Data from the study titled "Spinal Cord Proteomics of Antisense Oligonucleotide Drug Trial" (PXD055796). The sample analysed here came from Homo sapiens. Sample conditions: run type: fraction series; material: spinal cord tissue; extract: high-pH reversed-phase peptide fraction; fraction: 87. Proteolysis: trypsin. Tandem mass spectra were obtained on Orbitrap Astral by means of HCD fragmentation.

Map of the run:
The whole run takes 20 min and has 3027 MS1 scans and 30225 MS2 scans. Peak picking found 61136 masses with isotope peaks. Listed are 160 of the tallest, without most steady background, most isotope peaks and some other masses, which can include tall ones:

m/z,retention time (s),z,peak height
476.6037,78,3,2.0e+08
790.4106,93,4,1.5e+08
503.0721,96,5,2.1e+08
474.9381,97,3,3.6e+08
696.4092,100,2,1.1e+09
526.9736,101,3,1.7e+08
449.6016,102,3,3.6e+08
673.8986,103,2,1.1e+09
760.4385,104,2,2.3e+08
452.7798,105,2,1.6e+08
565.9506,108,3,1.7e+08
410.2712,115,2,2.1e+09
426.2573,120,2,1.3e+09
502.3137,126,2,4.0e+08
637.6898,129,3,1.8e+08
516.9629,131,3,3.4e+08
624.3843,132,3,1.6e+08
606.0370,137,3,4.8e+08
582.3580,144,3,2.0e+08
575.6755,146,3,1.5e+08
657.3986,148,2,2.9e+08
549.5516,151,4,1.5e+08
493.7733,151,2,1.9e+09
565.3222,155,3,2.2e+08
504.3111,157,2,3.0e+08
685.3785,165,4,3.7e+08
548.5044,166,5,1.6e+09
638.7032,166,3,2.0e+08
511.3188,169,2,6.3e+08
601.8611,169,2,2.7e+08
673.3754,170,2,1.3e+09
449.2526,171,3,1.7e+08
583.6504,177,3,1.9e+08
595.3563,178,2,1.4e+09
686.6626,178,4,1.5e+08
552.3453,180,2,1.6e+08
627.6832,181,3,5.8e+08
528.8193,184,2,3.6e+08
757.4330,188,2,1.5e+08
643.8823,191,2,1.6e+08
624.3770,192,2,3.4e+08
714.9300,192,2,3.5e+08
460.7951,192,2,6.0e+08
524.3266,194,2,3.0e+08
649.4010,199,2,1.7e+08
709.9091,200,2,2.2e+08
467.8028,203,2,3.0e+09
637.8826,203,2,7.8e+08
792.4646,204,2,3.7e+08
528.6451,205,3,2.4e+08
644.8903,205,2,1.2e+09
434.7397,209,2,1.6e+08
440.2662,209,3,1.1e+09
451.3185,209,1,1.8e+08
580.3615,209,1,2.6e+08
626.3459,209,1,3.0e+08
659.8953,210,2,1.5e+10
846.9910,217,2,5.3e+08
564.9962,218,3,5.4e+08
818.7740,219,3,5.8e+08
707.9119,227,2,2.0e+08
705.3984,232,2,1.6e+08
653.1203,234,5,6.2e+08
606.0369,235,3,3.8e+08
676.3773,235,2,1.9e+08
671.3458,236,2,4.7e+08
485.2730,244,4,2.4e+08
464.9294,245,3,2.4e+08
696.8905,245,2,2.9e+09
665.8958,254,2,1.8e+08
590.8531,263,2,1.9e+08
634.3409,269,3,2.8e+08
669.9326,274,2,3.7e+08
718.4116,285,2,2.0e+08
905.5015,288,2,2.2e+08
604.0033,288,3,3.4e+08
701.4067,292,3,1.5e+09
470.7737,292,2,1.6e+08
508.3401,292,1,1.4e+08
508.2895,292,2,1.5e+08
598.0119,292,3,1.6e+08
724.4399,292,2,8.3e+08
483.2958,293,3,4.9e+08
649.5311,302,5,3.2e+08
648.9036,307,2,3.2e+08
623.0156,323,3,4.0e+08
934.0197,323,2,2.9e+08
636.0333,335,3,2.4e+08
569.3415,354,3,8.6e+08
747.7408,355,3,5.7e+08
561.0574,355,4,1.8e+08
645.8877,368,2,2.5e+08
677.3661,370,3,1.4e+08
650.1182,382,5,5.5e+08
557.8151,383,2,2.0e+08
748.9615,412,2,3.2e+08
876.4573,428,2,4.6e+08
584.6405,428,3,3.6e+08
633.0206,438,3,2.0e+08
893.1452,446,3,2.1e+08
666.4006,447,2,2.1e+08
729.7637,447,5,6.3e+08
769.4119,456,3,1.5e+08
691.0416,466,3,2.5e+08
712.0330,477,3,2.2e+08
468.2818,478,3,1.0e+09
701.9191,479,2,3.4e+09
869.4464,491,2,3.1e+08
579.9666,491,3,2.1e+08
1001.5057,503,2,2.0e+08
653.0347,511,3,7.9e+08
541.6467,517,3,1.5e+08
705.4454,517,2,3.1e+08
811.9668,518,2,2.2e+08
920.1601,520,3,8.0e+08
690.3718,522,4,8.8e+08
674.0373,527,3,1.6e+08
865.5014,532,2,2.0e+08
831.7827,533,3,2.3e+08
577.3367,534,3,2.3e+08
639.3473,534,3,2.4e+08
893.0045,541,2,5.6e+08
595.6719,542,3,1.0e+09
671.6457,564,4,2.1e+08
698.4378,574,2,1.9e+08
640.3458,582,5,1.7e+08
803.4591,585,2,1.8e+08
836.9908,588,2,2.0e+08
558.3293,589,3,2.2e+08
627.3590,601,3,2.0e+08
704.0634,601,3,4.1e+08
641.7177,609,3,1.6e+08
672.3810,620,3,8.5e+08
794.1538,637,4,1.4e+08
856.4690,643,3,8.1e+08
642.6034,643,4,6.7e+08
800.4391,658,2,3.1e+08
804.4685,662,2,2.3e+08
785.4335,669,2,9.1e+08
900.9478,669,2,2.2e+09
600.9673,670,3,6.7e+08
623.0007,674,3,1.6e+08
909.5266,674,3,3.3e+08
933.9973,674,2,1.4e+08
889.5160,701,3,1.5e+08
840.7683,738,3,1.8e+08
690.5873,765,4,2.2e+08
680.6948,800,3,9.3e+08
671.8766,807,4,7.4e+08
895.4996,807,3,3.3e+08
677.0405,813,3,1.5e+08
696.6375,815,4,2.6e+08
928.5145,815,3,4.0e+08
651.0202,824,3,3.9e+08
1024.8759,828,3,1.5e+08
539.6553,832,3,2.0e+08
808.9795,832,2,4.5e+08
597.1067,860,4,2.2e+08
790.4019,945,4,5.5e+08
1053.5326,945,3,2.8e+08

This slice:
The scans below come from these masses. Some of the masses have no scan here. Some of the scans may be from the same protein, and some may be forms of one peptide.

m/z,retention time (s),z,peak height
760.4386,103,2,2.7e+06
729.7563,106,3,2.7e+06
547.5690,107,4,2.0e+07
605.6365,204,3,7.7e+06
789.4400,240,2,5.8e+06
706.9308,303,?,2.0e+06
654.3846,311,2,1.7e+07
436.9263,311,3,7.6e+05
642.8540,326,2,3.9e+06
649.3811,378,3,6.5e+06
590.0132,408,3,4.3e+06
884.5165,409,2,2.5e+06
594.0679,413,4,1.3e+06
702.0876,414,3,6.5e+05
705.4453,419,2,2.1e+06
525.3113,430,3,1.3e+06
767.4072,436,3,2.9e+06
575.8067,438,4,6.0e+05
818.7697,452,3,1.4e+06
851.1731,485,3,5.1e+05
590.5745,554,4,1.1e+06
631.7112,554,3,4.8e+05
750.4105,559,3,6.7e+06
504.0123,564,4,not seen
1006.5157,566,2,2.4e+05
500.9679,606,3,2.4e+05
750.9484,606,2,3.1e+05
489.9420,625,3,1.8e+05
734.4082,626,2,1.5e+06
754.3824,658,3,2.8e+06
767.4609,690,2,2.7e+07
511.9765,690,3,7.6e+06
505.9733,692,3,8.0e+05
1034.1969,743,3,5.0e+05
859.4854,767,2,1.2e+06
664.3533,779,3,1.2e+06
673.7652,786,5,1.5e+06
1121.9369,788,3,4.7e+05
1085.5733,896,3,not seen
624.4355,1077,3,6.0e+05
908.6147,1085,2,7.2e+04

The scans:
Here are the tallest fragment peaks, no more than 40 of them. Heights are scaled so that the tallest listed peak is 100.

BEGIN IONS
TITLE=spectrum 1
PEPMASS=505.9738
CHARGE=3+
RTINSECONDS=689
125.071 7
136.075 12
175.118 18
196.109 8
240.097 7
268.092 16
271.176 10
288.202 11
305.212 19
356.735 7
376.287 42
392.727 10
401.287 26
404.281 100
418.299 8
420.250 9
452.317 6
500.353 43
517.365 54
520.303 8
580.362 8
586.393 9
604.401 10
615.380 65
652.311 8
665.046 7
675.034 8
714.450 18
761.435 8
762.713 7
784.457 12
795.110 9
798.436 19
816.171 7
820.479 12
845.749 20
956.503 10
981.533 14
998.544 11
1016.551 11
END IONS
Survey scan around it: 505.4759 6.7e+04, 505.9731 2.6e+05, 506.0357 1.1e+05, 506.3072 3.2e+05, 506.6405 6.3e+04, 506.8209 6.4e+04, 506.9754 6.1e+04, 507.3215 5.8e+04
Marked peaks: b1 (404.281) | y5 (615.380) | b2 (517.365) | y4 (500.353) | a1 (376.287) | y3 (401.287) | tag ion (305.212) | y1 (175.118) | y6 (714.450) | y9-H2O (981.533) | b5-H2O (784.457) | b7-H2O (998.544) | b7 (1016.551) | y2 (288.202) | b3 (604.401) | y2-NH3 (271.176)
Putative IDs:
- [+304.2071]-VLST[-18.0106]DVDVILR (uncertain, 45%)
- [+304.2071]-VLSTD[-18.0106]VDVILR (outside chance, 30%)
- [+304.2071]-VLS[-18.0106]TDVDVILR (outside chance, 10%)
The site of the modification is ambiguous.

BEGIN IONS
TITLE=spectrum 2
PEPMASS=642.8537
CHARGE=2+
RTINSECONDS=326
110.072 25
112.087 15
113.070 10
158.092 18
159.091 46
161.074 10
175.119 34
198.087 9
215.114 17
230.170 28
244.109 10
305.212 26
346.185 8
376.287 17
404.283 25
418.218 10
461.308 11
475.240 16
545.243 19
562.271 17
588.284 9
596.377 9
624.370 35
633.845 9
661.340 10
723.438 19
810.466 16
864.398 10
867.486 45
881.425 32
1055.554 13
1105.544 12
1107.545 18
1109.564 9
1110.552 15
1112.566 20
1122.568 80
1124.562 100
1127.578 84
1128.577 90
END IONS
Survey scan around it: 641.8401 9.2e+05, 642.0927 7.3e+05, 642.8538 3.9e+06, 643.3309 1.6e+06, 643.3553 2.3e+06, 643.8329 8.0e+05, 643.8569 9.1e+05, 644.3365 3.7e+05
Marked peaks: Imm-W (159.091) | b6 (867.486) | b3 (624.370) | y1 (175.119) | y8 (881.425) | tag ion (305.212) | b1 (404.283) | b4 (723.438) | y5-NH3 (545.243) | y1-NH3 (158.092) | y5 (562.271) | y2-NH3 (215.114) | a1 (376.287) | b5 (810.466) | y4 (475.240) | Imm-R-NH3 (112.087) | b2 (461.308) | y3 (418.218) | y8-NH3 (864.398) | internal-GW (244.109) | y6 (661.340) | p-H2O++ (633.845) | a3 (596.377)
Putative IDs:
- [+304.2071]-VGYVSGWGR (secure, 99%)

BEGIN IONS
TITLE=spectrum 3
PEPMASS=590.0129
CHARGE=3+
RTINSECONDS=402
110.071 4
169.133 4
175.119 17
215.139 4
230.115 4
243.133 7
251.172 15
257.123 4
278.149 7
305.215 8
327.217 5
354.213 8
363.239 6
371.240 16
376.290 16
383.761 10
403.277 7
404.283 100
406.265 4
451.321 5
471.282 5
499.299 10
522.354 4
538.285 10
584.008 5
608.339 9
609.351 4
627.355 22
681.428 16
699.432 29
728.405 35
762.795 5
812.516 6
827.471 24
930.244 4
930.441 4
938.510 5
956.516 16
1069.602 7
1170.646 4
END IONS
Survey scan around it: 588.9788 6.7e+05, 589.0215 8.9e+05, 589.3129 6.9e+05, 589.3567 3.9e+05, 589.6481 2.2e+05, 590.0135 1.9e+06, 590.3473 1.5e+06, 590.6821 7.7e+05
Marked peaks: b1 (404.283) | y6 (728.405) | b4 (699.432) | y7 (827.471) | y5 (627.355) | y1 (175.119) | y8 (956.516) | a1 (376.290) | y3 (371.240) | b4-H2O (681.428) | internal-PPTLE (538.285) | y4 (499.299) | tag ion (305.215) | y3-NH3 (354.213) | internal-LE (243.133) | y9 (1069.602) | b5 (812.516) | p-H2O+++ (584.008) | y8-H2O (938.510) | internal-TQ (230.115) | internal-QQ (257.123) | internal-TL (215.139) | y10 (1170.646)
Putative IDs:
- [+304.2071]-VPPTLEVTQQPVR (secure, 99%)

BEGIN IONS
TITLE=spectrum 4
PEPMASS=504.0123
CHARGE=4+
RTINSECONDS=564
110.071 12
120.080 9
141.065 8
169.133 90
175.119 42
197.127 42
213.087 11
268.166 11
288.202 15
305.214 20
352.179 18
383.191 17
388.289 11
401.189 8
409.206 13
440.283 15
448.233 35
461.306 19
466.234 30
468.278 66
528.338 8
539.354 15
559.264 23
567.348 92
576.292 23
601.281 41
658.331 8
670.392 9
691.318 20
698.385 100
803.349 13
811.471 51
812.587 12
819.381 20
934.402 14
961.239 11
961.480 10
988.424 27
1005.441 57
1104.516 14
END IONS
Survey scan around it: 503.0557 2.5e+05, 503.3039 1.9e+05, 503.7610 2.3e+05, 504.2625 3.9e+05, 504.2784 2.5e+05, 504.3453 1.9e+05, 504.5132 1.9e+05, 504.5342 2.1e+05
Marked peaks: b3 (698.385) | b2 (567.348) | internal-PV-CO (169.133) | b1 (468.278) | y8 (1005.441) | b4 (811.471) | y1 (175.119) | internal-PV (197.127) | y10++ (601.281) | y3 (448.233) | y8-NH3 (988.424) | y4-NH3 (559.264) | y4 (576.292) | y6 (819.381) | y5 (691.318) | tag ion (305.214) | internal-PVAD (383.191) | y2 (288.202) | a2 (539.354) | a1 (440.283) | y9 (1104.516) | y7 (934.402) | internal-PVA (268.166) | a3 (670.392) | y6-H2O++ (401.189)
Putative IDs:
- [+304.2071]-YVMLPVADQDQC[+57.0215]IR with an M+1 precursor (secure, 99%)

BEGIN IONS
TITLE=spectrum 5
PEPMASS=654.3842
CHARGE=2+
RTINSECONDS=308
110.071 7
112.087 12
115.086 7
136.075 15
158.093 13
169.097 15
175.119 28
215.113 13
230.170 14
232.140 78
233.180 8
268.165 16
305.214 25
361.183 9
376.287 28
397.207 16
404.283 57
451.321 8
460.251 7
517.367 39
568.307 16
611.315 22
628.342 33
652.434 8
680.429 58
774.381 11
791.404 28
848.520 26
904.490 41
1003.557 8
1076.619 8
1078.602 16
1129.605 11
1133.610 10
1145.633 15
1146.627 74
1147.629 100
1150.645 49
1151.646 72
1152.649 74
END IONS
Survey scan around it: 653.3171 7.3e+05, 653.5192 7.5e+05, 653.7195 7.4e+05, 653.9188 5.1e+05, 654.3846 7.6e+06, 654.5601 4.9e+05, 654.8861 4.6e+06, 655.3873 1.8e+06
Marked peaks: y2 (232.140) | b3 (680.429) | b1 (404.283) | y8 (904.490) | b2 (517.367) | y6 (628.342) | y1 (175.119) | a1 (376.287) | y7 (791.404) | b5 (848.520) | tag ion (305.214) | y6-NH3 (611.315) | internal-PAVE (397.207) | internal-PAV (268.165) | Imm-Y (136.075) | internal-PA (169.097) | y2-NH3 (215.113) | y1-NH3 (158.093) | Imm-R-NH3 (112.087) | y7-NH3 (774.381) | y3 (361.183) | a3 (652.434) | y4 (460.251)
Putative IDs:
- [+304.2071]-VIYPAVEGR (secure, 99%)

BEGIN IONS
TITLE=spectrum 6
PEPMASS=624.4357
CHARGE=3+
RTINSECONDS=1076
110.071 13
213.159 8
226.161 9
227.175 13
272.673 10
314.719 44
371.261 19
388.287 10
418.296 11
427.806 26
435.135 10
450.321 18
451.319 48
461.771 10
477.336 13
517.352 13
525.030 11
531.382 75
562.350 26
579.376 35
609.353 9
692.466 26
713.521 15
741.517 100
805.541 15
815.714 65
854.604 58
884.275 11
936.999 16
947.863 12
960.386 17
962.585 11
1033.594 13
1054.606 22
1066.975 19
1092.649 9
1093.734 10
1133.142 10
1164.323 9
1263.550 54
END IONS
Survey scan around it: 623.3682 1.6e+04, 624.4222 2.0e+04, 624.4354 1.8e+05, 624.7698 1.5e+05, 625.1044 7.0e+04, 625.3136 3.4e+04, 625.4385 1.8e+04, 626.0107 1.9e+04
Marked peaks: b4 (741.517) | b2 (531.382) | b5 (854.604) | y1 (451.319) | y2 (579.376) | y2-NH3 (562.350) | y3 (692.466) | a4 (713.521) | y4 (805.541) | internal-II (227.175) | b1 (418.296) | y1++ (226.161) | internal-IV (213.159)
Putative IDs:
- [+304.2071]-LIPIIVLLLQK[+304.2071] (secure, 99%)

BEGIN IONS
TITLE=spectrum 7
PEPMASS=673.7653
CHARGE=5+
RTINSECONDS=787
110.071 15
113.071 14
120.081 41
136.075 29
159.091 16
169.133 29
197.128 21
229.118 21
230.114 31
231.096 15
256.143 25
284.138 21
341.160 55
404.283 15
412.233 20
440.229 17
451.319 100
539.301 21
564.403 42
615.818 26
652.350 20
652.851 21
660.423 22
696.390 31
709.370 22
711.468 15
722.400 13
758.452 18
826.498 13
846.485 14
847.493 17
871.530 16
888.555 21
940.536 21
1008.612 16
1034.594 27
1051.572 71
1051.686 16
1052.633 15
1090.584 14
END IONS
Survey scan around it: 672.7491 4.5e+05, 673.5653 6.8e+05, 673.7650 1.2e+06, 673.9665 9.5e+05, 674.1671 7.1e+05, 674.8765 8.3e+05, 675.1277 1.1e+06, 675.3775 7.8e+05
Marked peaks: y1 (451.319) | internal-PWG (341.160) | y2 (564.403) | Imm-F (120.081) | Imm-Y (136.075) | y6++ (539.301) | y8++ 13C (652.851) | y5 (940.536) | y8++ (652.350) | internal-PWGV (440.229) | Imm-W (159.091) | Imm-H (110.071) | y3 (711.468) | b1 (404.283) | y4 (826.498)
Putative IDs:
- [+304.2071]-VRGRLYPWGVVEVEN[+0.9840]PEHNDFLK[+304.2071] with an M+2 precursor (favoured, 65%)
- [+304.2071]-VRGRLYPWGVVEVENPEHNDFLK[+304.2071] with an M+3 precursor (outside chance, 20%)
A deamidated peptide is hard to tell from a heavier isotope of the unmodified one.

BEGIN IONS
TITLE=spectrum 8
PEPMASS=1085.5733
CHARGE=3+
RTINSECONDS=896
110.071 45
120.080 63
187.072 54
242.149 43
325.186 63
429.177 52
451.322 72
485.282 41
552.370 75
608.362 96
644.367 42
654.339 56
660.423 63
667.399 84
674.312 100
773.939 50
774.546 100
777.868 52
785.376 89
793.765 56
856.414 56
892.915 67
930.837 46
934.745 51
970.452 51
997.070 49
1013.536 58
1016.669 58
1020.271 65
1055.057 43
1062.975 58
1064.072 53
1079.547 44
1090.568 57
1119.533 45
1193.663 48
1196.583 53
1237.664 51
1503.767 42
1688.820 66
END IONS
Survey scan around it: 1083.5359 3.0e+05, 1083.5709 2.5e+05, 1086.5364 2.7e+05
Marked peaks: y4 (774.546) | b4 (785.376) | y1 (451.322) | Imm-F (120.080) | b17++ (1062.975) | y6 (1016.669) | b3 (654.339) | b5 (856.414) | Imm-H (110.071) | b18++ (1119.533) | p-NH3+++ (1079.547) | internal-ALG (242.149)
Putative IDs:
- [+304.2071]-YDAMALGNHEFDNGVEGLIEPLLK[+304.2071] with an M+1 precursor (favoured, 80%)

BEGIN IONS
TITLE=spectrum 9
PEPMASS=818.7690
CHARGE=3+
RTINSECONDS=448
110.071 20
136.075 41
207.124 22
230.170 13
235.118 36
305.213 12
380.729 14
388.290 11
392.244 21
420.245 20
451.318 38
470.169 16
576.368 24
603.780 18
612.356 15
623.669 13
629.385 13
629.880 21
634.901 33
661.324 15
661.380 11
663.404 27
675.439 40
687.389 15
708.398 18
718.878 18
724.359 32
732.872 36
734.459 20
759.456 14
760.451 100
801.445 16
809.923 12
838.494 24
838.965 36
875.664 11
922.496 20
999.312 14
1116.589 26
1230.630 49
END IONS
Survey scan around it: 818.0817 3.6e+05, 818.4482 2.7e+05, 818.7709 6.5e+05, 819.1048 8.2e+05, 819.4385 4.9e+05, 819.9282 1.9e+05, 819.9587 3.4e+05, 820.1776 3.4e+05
Marked peaks: y4 (760.451) | b8 (1230.630) | Imm-Y (136.075) | b4 (675.439) | y1 (451.318) | b10++ (732.872) | internal-PH (235.118) | b10-NH3++ (724.359) | y3 (663.404) | b7 (1116.589) | b3 (576.368) | b5 (838.494) | internal-PH-CO (207.124) | b1 (392.244) | Imm-H (110.071) | y4++ (380.729) | tag ion (305.213)
Putative IDs:
- [+304.2071]-SIAVYYDNPHMVPPDK[+304.2071] (secure, 99%)

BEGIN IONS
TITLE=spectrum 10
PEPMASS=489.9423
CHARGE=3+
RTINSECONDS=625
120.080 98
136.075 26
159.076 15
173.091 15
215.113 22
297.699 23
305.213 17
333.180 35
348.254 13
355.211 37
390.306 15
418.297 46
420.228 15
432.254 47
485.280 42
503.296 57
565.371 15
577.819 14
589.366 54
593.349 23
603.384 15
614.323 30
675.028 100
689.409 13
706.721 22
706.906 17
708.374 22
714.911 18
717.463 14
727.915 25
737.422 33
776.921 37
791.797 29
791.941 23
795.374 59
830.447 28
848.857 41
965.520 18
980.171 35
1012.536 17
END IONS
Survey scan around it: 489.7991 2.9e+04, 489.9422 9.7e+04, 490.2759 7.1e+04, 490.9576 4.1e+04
Marked peaks: Imm-F (120.080) | y5 (503.296) | y4 (432.254) | b1 (418.297) | y5-H2O (485.280) | b4 (737.422) | y6-H2O (614.323) | y2-NH3 (215.113) | b6 (965.520) | tag ion (305.213) | a1 (390.306) | b2 (565.371)
Putative IDs:
- [+304.2071]-LFGDVEASLGR (secure, 98%)

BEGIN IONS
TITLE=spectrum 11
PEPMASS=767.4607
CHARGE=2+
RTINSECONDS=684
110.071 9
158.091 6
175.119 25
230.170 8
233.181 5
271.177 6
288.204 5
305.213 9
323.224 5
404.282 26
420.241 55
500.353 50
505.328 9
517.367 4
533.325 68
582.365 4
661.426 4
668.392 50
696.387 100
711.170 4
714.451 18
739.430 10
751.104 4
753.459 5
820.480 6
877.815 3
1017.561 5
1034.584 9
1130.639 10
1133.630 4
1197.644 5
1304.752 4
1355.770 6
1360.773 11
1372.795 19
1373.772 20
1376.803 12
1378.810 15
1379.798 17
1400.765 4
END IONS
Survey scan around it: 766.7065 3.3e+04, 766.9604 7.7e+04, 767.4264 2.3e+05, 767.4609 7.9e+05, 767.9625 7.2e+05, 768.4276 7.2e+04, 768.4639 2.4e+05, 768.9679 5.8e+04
Marked peaks: y4 (500.353) | b1 (404.282) | y1 (175.119) | y6 (714.451) | y10 (1130.639) | b7 (1034.584) | tag ion (305.213) | b5 (820.480) | y1-NH3 (158.091) | y2-NH3 (271.177) | y2 (288.204) | y9 (1017.561) | b2 (517.367) | b8 (1133.630)
Putative IDs:
- [+304.2071]-VLSTDVDVILR (secure, 99%)

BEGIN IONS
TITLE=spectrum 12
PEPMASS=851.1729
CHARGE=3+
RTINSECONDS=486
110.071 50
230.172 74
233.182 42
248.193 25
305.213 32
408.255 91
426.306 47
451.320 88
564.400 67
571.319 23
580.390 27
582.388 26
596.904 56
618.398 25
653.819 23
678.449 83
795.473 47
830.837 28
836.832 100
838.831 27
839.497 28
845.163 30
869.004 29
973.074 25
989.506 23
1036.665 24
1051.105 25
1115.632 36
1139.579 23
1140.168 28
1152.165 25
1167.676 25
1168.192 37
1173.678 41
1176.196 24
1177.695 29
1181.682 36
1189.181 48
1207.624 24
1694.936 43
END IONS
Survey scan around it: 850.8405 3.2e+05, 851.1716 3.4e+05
Marked peaks: y1 (451.320) | y3 (678.449) | y2 (564.400) | tag ion (305.213) | p-NH3+++ (845.163)
Putative IDs:
- [+304.2071]-M[+15.9949]GNK[+304.2071]YLQRTGVNLK[+304.2071] with an M+1 precursor (outside chance, 25%)
- [+304.2071]-K[+304.2071]RILDEIEEHNIK[+304.2071] with an M+2 precursor (outside chance, 15%)
- [+304.2071]-K[+304.2071]RILDEIEEHN[+0.9840]IK[+304.2071] with an M+1 precursor (outside chance, 10%)

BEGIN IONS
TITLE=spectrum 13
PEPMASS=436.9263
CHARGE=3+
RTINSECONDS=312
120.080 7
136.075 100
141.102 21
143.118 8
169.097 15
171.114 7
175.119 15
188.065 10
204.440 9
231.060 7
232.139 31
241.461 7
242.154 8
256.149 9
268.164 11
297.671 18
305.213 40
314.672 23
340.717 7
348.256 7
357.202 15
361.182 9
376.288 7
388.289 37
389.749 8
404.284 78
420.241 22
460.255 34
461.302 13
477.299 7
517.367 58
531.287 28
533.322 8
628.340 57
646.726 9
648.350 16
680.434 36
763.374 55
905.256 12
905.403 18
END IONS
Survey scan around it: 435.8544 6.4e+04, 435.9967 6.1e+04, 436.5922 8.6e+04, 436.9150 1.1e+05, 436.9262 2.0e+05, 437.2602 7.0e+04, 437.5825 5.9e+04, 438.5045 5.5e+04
Marked peaks: Imm-Y (136.075) | b1 (404.284) | b2 (517.367) | y6 (628.340) | tag ion (305.213) | b3 (680.434) | y4 (460.255) | y2 (232.139) | y5 (531.287) | y6++ (314.672) | internal-PA-CO (141.102) | internal-PA (169.097) | y1 (175.119) | internal-PAV (268.164) | y3 (361.182) | internal-AV-CO (143.118) | a1 (376.288) | internal-AV (171.114)
Putative IDs:
- [+304.2071]-VIYPAVEGR with an M+1 precursor (secure, 99%)

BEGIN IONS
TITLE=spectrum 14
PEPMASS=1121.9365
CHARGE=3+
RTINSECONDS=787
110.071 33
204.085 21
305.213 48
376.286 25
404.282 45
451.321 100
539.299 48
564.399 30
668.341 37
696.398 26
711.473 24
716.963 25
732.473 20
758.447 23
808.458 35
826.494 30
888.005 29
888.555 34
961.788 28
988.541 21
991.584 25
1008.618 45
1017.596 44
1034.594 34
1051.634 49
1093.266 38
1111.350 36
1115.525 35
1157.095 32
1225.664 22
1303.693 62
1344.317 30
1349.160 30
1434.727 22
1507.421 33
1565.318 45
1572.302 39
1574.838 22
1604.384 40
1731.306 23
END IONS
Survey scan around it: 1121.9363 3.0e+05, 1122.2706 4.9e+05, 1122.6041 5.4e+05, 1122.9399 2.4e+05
Marked peaks: y1 (451.321) | y8 (1303.693) | tag ion (305.213) | y6++ (539.299) | b1 (404.282) | internal-PWGVVE (668.341) | Imm-H (110.071) | y4 (826.494) | y2 (564.399) | a1 (376.286) | y3 (711.473)
Putative IDs:
- [+304.2071]-VRGRLYPWGVVEVEN[+0.9840]PEHNDFLK[+304.2071] with an M+1 precursor (uncertain, 50%)
- [+304.2071]-VRGRLYPWGVVEVENPEHNDFLK[+304.2071] with an M+2 precursor (outside chance, 15%)
- [+304.2071]-VRGRLYPWGVVEVENPEHN[+0.9840]DFLK[+304.2071] with an M+1 precursor (outside chance, 5%)
A deamidated peptide is hard to tell from a heavier isotope of the unmodified one.

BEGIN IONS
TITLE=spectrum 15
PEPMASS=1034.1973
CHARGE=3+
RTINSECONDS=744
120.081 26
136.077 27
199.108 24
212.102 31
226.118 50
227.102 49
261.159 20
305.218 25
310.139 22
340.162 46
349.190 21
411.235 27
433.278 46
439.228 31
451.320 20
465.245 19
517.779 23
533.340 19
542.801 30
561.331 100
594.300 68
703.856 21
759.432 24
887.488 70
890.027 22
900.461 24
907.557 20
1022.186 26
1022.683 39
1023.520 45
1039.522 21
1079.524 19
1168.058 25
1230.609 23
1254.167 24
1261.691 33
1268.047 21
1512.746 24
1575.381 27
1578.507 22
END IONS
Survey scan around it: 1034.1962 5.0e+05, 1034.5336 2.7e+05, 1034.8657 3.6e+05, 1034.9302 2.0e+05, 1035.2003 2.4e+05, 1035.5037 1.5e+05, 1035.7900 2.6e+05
Marked peaks: b2 (561.331) | b5 (887.488) | y5 (594.300) | internal-PNQ (340.162) | b1 (433.278) | b8 (1261.691) | internal-NLPN (439.228) | Imm-Y (136.077) | Imm-F (120.081) | b4 (759.432) | y14 (1512.746) | y9 (1039.522) | a2 (533.340) | y10-NH3 (1079.524)
Putative IDs:
- [+304.2071]-QQPTQFINPETPGYVGFANLPNQVH (probable, 90%)

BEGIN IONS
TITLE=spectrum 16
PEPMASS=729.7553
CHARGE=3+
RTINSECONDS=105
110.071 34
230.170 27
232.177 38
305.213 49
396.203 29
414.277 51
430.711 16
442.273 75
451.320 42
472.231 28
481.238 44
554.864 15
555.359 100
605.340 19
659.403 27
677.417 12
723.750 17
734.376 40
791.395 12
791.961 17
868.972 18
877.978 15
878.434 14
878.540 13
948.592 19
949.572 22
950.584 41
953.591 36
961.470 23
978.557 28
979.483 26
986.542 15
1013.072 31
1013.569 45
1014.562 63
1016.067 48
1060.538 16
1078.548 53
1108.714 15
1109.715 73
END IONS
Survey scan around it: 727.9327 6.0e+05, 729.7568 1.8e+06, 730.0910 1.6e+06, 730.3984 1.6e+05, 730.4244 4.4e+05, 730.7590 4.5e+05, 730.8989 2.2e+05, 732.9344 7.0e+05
Marked peaks: y4++ (555.359) | b1 (442.273) | y4 (1109.715) | b7 (1078.548) | a1 (414.277) | tag ion (305.213) | b6-H2O++ (481.238) | y1 (451.320) | b3 (734.376) | Imm-H (110.071) | b4++ (396.203) | internal-PEK[+304.2071] (659.403) | b6 (979.483) | b6-H2O (961.470) | b2 (605.340) | b10++ (868.972) | y9++ (791.961) | p-H2O+++ (723.750) | b7-H2O (1060.538) | b5-H2O++ (430.711) | b5 (878.434) | b4 (791.395)
Putative IDs:
- [+304.2071]-HYEGSTVPEK[+304.2071]K[+304.2071] (secure, 99%)

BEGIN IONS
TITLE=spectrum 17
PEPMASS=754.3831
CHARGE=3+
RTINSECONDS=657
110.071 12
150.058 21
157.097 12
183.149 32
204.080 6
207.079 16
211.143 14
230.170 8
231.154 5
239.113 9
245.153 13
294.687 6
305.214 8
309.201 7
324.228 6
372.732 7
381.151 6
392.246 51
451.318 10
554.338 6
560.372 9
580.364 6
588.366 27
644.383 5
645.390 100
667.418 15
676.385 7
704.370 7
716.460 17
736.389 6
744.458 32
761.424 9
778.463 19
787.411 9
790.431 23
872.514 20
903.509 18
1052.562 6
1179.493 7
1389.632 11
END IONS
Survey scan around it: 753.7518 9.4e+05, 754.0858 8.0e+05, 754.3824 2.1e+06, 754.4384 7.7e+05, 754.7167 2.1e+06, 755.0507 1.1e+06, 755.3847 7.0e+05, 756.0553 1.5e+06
Marked peaks: b4 (645.390) | b1 (392.246) | internal-PI-CO (183.149) | b5 (744.458) | b3 (588.366) | y1 (150.058) | b6 (872.514) | a5 (716.460) | y2 (207.079) | internal-PI (211.143) | Imm-H (110.071) | internal-VG (157.097) | y12 (1389.632) | internal-HT (239.113) | a3 (560.372) | tag ion (305.214) | y10 (1179.493) | internal-PILNEH (704.370) | internal-PIL (324.228) | internal-NEH (381.151)
Putative IDs:
- [+304.2071]-SPVGVQPILNEHTFC[+57.0215]AGM (probable, 90%)

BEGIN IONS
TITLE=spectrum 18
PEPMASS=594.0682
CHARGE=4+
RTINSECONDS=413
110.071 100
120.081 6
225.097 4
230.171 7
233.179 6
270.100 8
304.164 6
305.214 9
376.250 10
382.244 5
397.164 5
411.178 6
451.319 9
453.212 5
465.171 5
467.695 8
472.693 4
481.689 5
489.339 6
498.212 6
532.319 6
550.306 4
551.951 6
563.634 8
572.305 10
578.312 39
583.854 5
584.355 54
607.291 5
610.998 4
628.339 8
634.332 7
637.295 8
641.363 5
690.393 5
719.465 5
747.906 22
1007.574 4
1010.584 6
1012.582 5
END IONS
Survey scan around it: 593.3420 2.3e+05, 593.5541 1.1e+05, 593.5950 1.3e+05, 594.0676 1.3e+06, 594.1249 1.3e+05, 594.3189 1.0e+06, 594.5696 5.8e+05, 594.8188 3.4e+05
Marked peaks: Imm-H (110.071) | b5++ (584.355) | b10+++ (578.312) | b8++ (747.906) | b1 (376.250) | tag ion (305.214) | internal-HTVC[+57.0215] (498.212) | b2 (489.339) | internal-C[+57.0215]HL (411.178) | internal-PDDH (465.171) | y3 (382.244) | b7++ (690.393) | internal-VC[+57.0215]H (397.164)
Putative IDs:
- [+304.2071]-AIMK[+304.2071]DPDDHTVC[+57.0215]HLL (secure, 99%)

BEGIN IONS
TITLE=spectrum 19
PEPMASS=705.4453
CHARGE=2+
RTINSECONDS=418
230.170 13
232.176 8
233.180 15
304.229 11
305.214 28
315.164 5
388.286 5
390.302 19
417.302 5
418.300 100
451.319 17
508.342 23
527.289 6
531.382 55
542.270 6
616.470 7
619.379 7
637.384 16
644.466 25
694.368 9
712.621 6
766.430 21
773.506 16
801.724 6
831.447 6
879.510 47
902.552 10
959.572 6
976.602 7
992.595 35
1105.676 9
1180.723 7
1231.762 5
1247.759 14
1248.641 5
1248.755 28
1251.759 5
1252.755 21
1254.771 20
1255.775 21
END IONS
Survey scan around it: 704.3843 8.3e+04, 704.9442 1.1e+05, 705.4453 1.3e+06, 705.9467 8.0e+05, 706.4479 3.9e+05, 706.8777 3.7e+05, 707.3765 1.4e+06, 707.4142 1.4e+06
Marked peaks: b1 (418.300) | b2 (531.382) | y5 (879.510) | y6 (992.595) | tag ion (305.214) | b3 (644.466) | y4 (766.430) | a1 (390.302) | y1 (451.319) | b4 (773.506) | y3 (637.384) | y3-H2O (619.379) | a3 (616.470) | b6 (959.572)
Putative IDs:
- [+304.2071]-LLLEGEK[+304.2071] (favoured, 70%)
- [+304.2071]-LLLEEGK[+304.2071] (outside chance, 25%)
These differ by one swap of neighbours.

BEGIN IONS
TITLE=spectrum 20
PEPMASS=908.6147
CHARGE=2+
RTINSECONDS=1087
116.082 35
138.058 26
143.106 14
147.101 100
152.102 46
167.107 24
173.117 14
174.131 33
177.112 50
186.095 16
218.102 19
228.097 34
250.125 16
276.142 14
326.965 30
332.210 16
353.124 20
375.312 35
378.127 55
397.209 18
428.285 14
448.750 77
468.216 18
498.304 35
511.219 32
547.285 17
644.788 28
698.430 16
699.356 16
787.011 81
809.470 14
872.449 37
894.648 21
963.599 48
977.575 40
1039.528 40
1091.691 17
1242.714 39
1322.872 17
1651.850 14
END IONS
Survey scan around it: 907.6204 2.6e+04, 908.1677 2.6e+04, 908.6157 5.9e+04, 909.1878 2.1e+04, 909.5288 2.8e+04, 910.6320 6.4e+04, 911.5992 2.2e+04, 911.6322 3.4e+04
Marked peaks: none made
Putative IDs: no reliable match

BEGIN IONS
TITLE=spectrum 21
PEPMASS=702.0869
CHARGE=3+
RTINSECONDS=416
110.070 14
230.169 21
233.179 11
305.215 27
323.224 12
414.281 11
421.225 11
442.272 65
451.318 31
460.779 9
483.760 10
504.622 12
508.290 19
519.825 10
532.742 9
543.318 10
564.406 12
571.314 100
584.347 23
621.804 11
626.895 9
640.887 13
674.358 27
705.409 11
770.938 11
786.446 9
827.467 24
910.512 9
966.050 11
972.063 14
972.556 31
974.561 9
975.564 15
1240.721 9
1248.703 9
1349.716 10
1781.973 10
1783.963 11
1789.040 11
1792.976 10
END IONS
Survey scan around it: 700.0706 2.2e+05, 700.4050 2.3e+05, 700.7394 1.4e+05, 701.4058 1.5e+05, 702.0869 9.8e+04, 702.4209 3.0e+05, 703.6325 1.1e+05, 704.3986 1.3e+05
Marked peaks: y1 (451.318) | tag ion (305.215) | b9++ (827.467) | b5++ (584.347) | b6++ (640.887) | y2 (564.406) | b7++ (705.409) | b8++ (770.938) | y9-H2O (1349.716) | b4++ (519.825) | y5-NH3++ (460.779)
Putative IDs:
- [+304.2071]-K[+304.2071]TEAELEMLK[+304.2071] (secure, 99%)

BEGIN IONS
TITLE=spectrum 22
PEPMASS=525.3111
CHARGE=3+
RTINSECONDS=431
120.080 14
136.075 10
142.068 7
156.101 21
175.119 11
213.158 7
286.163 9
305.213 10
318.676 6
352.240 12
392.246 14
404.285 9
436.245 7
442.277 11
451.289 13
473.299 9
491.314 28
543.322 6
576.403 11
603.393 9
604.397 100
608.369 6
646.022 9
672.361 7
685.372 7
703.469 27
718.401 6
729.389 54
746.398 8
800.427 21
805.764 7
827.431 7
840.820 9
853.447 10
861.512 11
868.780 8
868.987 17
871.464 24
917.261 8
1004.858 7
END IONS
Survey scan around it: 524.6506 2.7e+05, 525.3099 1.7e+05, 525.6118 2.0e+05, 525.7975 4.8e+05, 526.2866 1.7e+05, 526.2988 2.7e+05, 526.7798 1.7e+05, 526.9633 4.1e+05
Marked peaks: b3 (604.397) | y7 (729.389) | b2 (491.314) | b4 (703.469) | y9 (871.464) | y8 (800.427) | b1 (392.246) | y1 (175.119) | y4 (442.277) | a3 (576.403) | tag ion (305.213) | y9-H2O (853.447) | b2-H2O (473.299) | y6 (672.361) | internal-VL (213.158) | y5 (543.322)
Putative IDs:
- [+304.2071]-SVLVAAGETAT[-18.0106]LR (favoured, 75%)
- [+304.2071]-SVLVAAGET[-18.0106]ATLR (outside chance, 10%)
The site of the modification is ambiguous.

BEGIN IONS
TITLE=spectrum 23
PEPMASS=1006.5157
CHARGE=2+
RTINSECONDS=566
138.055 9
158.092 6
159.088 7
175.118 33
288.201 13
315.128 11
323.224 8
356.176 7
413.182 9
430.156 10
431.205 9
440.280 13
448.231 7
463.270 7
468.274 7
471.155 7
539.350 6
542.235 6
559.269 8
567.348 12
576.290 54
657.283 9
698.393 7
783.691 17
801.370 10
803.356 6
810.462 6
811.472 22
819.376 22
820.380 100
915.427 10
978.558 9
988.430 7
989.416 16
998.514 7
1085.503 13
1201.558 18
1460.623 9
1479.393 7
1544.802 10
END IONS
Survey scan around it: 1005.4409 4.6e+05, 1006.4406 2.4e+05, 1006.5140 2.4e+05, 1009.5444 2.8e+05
Marked peaks: y4 (576.290) | y1 (175.118) | y6 (819.376) | b4 (811.472) | y10 (1201.558) | a1 (440.280) | y2 (288.201) | b2 (567.348) | internal-ADQ (315.128) | y6-H2O (801.370) | internal-ADQD (430.156) | y3-NH3 (431.205) | y4-NH3 (559.269) | b1 (468.274) | y3 (448.231) | b3 (698.393) | y8-NH3 (988.430) | a2 (539.350) | y1-NH3 (158.092)
Putative IDs:
- [+304.2071]-YVMLPVADQDQC[+57.0215]IR (secure, 99%)

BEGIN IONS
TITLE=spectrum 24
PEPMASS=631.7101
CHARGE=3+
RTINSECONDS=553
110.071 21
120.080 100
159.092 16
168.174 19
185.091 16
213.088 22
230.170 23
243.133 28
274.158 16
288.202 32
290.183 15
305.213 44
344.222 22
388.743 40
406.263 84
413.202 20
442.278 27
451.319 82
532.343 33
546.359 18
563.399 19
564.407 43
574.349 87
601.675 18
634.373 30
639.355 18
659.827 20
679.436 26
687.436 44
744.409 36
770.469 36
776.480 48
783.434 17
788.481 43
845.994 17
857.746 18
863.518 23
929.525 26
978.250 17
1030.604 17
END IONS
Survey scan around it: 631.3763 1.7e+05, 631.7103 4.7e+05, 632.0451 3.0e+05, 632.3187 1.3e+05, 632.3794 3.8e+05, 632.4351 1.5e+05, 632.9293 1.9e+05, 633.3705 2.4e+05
Marked peaks: b3 (574.349) | b1 (406.263) | y1 (451.319) | y4 (776.480) | b4 (687.436) | tag ion (305.213) | y2 (564.407) | b5 (788.481) | y4++ (388.743) | b5-H2O (770.469) | internal-LE (243.133) | y3 (679.436) | y5 (863.518) | internal-PD (213.088) | internal-SPDI (413.202) | a3 (546.359) | b7 (1030.604) | internal-SP (185.091)
Putative IDs:
- [+304.2071]-TPAITLESPDIK[+304.2071] (secure, 99%)

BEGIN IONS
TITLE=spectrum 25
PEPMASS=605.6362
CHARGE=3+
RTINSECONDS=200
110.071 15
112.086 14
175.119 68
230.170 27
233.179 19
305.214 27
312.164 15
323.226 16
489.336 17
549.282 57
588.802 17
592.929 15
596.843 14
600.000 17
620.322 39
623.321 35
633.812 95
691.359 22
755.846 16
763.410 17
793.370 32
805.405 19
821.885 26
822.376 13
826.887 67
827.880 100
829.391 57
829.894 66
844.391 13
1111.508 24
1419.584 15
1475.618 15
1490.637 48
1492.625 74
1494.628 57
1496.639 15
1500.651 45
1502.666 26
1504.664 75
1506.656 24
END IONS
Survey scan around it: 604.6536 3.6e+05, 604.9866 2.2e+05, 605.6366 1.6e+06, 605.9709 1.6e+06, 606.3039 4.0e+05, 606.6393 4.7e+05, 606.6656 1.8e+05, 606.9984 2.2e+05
Marked peaks: none made
Putative IDs: none found

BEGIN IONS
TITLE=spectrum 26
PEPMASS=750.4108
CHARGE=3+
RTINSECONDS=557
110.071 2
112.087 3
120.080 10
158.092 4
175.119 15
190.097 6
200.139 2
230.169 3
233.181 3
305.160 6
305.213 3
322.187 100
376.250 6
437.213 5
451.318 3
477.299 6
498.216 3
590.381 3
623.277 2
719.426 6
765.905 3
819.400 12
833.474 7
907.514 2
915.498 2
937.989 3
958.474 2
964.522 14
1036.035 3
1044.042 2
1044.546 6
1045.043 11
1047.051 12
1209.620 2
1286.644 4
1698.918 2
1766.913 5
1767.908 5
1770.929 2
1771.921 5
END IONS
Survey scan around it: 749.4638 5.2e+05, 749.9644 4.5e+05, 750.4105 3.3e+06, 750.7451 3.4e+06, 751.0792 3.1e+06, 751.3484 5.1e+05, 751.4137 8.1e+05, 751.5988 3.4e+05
Marked peaks: y2 (322.187) | y1 (175.119) | b15++ (964.522) | y7 (819.400) | Imm-F (120.080) | b5 (833.474) | b1 (376.250) | b4 (719.426) | y2-NH3 (305.160) | b2 (477.299) | y3 (437.213) | y11-NH3 (1286.644) | y1-NH3 (158.092) | y13++ (765.905) | tag ion (305.213) | b3 (590.381) | Imm-R-NH3 (112.087) | internal-PVGED (498.216) | y8-NH3 (958.474) | y5 (623.277)
Putative IDs:
- [+304.2071]-ATLENITNLRPVGEDFR (secure, 99%)

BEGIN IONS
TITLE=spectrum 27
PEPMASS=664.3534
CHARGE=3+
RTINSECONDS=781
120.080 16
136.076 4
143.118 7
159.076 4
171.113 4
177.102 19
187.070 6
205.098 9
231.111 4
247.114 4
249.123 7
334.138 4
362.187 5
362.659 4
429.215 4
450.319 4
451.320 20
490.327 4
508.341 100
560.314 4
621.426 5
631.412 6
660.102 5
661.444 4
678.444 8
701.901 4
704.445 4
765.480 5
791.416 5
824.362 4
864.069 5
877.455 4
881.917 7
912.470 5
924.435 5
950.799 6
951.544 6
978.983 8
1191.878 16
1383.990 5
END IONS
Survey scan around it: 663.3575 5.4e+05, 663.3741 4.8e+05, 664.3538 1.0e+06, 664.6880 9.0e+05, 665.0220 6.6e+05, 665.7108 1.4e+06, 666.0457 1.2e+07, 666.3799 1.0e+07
Marked peaks: y2 (508.341) | y1 (451.320) | a2 (177.102) | Imm-F (120.080) | b2 (205.098) | y4 (678.444) | internal-FT (249.123) | internal-GL-CO (143.118) | internal-GE (187.070) | y7 (951.544) | y5 (765.480) | y3 (621.426) | internal-M[+15.9949]V (247.114) | b3 (334.138) | internal-FT-H2O (231.111) | b7-H2O (824.362) | internal-GL (171.113) | internal-GE-CO (159.076)
Putative IDs:
- GFEFTLM[+15.9949]VVGESGLGK[+304.2071] (secure, 99%)

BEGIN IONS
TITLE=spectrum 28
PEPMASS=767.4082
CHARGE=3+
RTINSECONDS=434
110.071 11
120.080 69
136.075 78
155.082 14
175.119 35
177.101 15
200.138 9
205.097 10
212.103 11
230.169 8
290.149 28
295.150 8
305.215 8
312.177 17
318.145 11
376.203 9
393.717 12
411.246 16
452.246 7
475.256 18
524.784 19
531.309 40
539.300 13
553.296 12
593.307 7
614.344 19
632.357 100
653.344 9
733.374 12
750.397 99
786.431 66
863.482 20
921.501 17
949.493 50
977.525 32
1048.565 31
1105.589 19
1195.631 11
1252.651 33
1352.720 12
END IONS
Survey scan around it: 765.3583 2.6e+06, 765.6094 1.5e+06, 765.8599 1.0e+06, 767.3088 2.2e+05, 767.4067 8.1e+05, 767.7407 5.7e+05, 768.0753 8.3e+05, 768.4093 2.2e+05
Marked peaks: b3 (632.357) | y6 (750.397) | Imm-Y (136.075) | Imm-F (120.080) | b5 (786.431) | b6 (949.493) | b2 (531.309) | y1 (175.119) | b9 (1252.651) | y8 (977.525) | b7 (1048.565) | y7 (863.482) | b8 (1105.589) | y9++ (524.784) | b3-H2O (614.344) | a6 (921.501) | y2 (312.177) | y3 (411.246) | internal-GF-CO (177.101) | internal-PG (155.082) | y4 (539.300) | y6-NH3 (733.374) | internal-PGY (318.145) | Imm-H (110.071) | y10 (1195.631) | internal-PN (212.103) | internal-GF (205.097) | y5 (653.344) | y2-NH3 (295.150) | tag ion (305.215)
Putative IDs:
- [+304.2071]-PETPGYVGFANLPNQVHR (secure, 99%)

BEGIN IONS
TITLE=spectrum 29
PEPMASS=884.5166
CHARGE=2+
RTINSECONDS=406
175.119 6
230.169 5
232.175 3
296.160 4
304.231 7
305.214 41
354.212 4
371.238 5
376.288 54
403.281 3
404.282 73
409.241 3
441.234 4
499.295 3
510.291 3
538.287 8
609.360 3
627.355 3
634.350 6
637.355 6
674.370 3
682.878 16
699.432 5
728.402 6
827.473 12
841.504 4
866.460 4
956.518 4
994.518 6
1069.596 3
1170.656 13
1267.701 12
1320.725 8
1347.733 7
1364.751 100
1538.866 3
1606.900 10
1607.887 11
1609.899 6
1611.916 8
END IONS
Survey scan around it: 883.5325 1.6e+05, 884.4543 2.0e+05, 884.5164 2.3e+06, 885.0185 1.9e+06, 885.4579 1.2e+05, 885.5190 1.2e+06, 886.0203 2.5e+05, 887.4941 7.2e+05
Same neutral mass as scan 3, at another charge and at about the same time. Recurring here: scan 3's y3, y4, y5, y6, y7, y8, y9 and y10.
Marked peaks: y12 (1364.751) | b1 (404.282) | a1 (376.288) | tag ion (305.214) | y12++ (682.878) | y10 (1170.656) | y7 (827.473) | y11 (1267.701) | internal-PPTLE (538.287) | y12-NH3 (1347.733) | y1 (175.119) | internal-PPTLEV (637.355) | y11++ (634.350) | y6 (728.402) | y3 (371.238) | b4 (699.432) | y8 (956.518) | internal-PPT (296.160) | internal-PTLE (441.234) | y3-NH3 (354.212) | y5 (627.355) | y9 (1069.596) | y12-NH3++ (674.370) | internal-PPTL (409.241) | y4 (499.295)
Putative IDs:
- [+304.2071]-VPPTLEVTQQPVR (secure, 99%)

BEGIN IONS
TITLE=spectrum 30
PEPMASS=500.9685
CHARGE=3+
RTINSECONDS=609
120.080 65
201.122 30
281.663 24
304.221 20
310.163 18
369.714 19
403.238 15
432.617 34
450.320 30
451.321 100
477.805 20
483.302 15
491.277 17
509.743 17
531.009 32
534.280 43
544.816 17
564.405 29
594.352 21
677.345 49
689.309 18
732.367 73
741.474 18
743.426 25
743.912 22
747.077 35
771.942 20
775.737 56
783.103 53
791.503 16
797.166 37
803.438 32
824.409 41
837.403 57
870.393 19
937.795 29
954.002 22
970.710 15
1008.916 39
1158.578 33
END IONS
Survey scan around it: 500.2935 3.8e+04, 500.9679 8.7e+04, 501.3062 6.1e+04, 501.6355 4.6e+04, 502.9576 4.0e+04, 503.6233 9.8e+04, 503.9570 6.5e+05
Marked peaks: y1 (451.321) | Imm-F (120.080) | b4 (677.345) | b5 (824.409) | y2 (564.405) | b2 (491.277)
Putative IDs:
- [+304.2071]-DAADFLLK[+304.2071] (probable, 85%)

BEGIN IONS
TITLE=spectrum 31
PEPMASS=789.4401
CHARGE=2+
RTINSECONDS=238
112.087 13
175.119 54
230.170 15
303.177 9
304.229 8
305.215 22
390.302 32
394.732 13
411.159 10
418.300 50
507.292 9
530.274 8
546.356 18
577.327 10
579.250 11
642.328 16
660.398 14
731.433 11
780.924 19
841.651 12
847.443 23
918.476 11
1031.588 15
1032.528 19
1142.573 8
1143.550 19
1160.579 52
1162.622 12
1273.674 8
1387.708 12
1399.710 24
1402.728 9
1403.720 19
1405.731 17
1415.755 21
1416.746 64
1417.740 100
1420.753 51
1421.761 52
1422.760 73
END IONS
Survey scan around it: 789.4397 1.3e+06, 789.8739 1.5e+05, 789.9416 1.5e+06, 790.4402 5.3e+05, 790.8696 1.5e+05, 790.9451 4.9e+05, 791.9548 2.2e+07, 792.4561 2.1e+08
Marked peaks: y1 (175.119) | y11 (1160.579) | b1 (418.300) | a1 (390.302) | y8 (847.443) | tag ion (305.215) | y10 (1032.528) | p-NH3++ (780.924) | y11-NH3 (1143.550) | b2 (546.356) | b8 (1031.588) | b3 (660.398) | Imm-R-NH3 (112.087) | b9 (1162.622) | b4 (731.433) | y9 (918.476) | y2 (303.177) | y11-H2O (1142.573) | y4-NH3 (530.274)
Putative IDs:
- [+304.2071]-IQNAGGSVMIQR (secure, 99%)

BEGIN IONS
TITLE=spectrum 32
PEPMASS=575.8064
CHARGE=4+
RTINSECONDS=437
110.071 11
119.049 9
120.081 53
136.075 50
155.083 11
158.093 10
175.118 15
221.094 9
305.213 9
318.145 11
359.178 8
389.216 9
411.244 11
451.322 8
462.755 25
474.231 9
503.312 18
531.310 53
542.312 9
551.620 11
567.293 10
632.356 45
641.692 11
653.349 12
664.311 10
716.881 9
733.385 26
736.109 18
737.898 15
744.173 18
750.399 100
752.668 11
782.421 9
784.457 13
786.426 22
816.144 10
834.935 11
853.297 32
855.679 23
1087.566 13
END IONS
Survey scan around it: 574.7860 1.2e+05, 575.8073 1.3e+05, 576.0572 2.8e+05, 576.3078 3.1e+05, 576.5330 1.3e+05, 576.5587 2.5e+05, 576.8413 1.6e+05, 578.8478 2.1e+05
Same neutral mass as scan 28, at another charge and at about the same time. The peaks in common include scan 28's b2, b3, b5, y1, y3, y5 and y6.
Marked peaks: y6 (750.399) | b2 (531.310) | Imm-F (120.081) | Imm-Y (136.075) | b3 (632.356) | y6-NH3 (733.385) | b5 (786.426) | a2 (503.312) | y1 (175.118) | b8-H2O (1087.566) | y5 (653.349) | y3 (411.244) | internal-PGY (318.145) | y15++ (834.935) | Imm-H (110.071) | y1-NH3 (158.093) | internal-PGYVG (474.231) | internal-GY (221.094) | tag ion (305.213)
Putative IDs:
- [+304.2071]-PETPGYVGFANLPNQVHR (probable, 90%)

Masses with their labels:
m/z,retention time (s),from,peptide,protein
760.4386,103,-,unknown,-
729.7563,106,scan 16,[+304.2071]-HYEGSTVPEK[+304.2071]K[+304.2071],HP
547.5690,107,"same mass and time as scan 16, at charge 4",[+304.2071]-HYEGSTVPEK[+304.2071]K[+304.2071],HP
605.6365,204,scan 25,unknown,-
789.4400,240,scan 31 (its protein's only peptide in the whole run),[+304.2071]-IQNAGGSVMIQR,PPM1A (or a close relative) (rests on one peptide)
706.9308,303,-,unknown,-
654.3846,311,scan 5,[+304.2071]-VIYPAVEGR,NT5E
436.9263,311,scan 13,[+304.2071]-VIYPAVEGR with an M+1 precursor,NT5E
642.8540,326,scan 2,[+304.2071]-VGYVSGWGR,HP
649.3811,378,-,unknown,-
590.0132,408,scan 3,[+304.2071]-VPPTLEVTQQPVR,SIRPA (or a close relative)
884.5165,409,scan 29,[+304.2071]-VPPTLEVTQQPVR,SIRPA (or a close relative)
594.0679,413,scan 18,[+304.2071]-AIMK[+304.2071]DPDDHTVC[+57.0215]HLL,CYB5R3
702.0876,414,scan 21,[+304.2071]-K[+304.2071]TEAELEMLK[+304.2071],SYNE2
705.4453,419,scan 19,[+304.2071]-LLLEGEK[+304.2071] (uncertain),"SYNE2, if the peptide is right"
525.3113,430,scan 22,[+304.2071]-SVLVAAGETAT[-18.0106]LR (site uncertain),SIRPA
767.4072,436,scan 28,[+304.2071]-PETPGYVGFANLPNQVHR,SEPTIN2
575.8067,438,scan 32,[+304.2071]-PETPGYVGFANLPNQVHR,SEPTIN2
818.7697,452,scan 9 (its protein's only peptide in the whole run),[+304.2071]-SIAVYYDNPHMVPPDK[+304.2071],TEX264 (rests on one peptide)
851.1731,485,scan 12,[+304.2071]-M[+15.9949]GNK[+304.2071]YLQRTGVNLK[+304.2071] with an M+1 precursor (only a guess),-
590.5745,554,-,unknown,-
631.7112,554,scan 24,[+304.2071]-TPAITLESPDIK[+304.2071],CYB5R3
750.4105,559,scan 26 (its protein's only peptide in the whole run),[+304.2071]-ATLENITNLRPVGEDFR,CZIB (rests on one peptide)
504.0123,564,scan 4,[+304.2071]-YVMLPVADQDQC[+57.0215]IR with an M+1 precursor,HP
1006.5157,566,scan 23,[+304.2071]-YVMLPVADQDQC[+57.0215]IR,HP
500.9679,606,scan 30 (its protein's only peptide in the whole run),[+304.2071]-DAADFLLK[+304.2071],DAPK1 (rests on one peptide)
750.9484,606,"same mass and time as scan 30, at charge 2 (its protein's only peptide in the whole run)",[+304.2071]-DAADFLLK[+304.2071],DAPK1 (rests on one peptide)
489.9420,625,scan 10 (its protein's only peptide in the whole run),[+304.2071]-LFGDVEASLGR,COG8 (rests on one peptide)
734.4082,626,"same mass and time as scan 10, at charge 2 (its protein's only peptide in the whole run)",[+304.2071]-LFGDVEASLGR,COG8 (rests on one peptide)
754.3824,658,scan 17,[+304.2071]-SPVGVQPILNEHTFC[+57.0215]AGM,HP
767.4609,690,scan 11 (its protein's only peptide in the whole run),[+304.2071]-VLSTDVDVILR,ABHD10 (rests on one peptide)
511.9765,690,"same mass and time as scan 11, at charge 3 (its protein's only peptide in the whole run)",[+304.2071]-VLSTDVDVILR,ABHD10 (rests on one peptide)
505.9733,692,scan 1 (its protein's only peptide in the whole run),[+304.2071]-VLST[-18.0106]DVDVILR (site uncertain),ABHD10 (rests on one peptide)
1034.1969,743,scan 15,[+304.2071]-QQPTQFINPETPGYVGFANLPNQVH,SEPTIN2
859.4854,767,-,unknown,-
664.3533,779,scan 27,GFEFTLM[+15.9949]VVGESGLGK[+304.2071],SEPTIN2 (or a close relative)
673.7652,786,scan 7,[+304.2071]-VRGRLYPWGVVEVEN[+0.9840]PEHNDFLK[+304.2071] with an M+2 precursor (uncertain),SEPTIN2
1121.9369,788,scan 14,[+304.2071]-VRGRLYPWGVVEVEN[+0.9840]PEHNDFLK[+304.2071] with an M+1 precursor (only a guess),"SEPTIN2, if the peptide is right"
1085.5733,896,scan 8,[+304.2071]-YDAMALGNHEFDNGVEGLIEPLLK[+304.2071] with an M+1 precursor (uncertain),"NT5E, if the peptide is right"
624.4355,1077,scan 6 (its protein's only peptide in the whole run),[+304.2071]-LIPIIVLLLQK[+304.2071],MYO1G (rests on one peptide)
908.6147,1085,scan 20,unknown,-

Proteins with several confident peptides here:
- Scans 2, 4, 16, 17 and 23: 4 peptides of Haptoglobin (HP, P00738). These scans cover residues 278-286, 298-322 and 326-343 of its 406 residues.
- Scans 3, 22 and 29: 2 peptides of Tyrosine-protein phosphatase non-receptor type substrate 1 (SIRPA, P78324). These scans cover residues 42-54 and 252-264 of its 504 residues. 1 of the peptides could also come from a close relative.
- Scans 7, 15, 27, 28 and 32: 4 peptides of Septin-2 (SEPTIN2, Q15019). These scans cover residues 4-29, 35-50 and 253-275 of its 361 residues. 1 of the peptides could also come from a close relative. Scan 14 may belong here too.
- Scans 18 and 24: 2 peptides of NADH-cytochrome b5 reductase 3 (CYB5R3, P00387). These scans cover residues 31-42 and 193-207 of its 301 residues.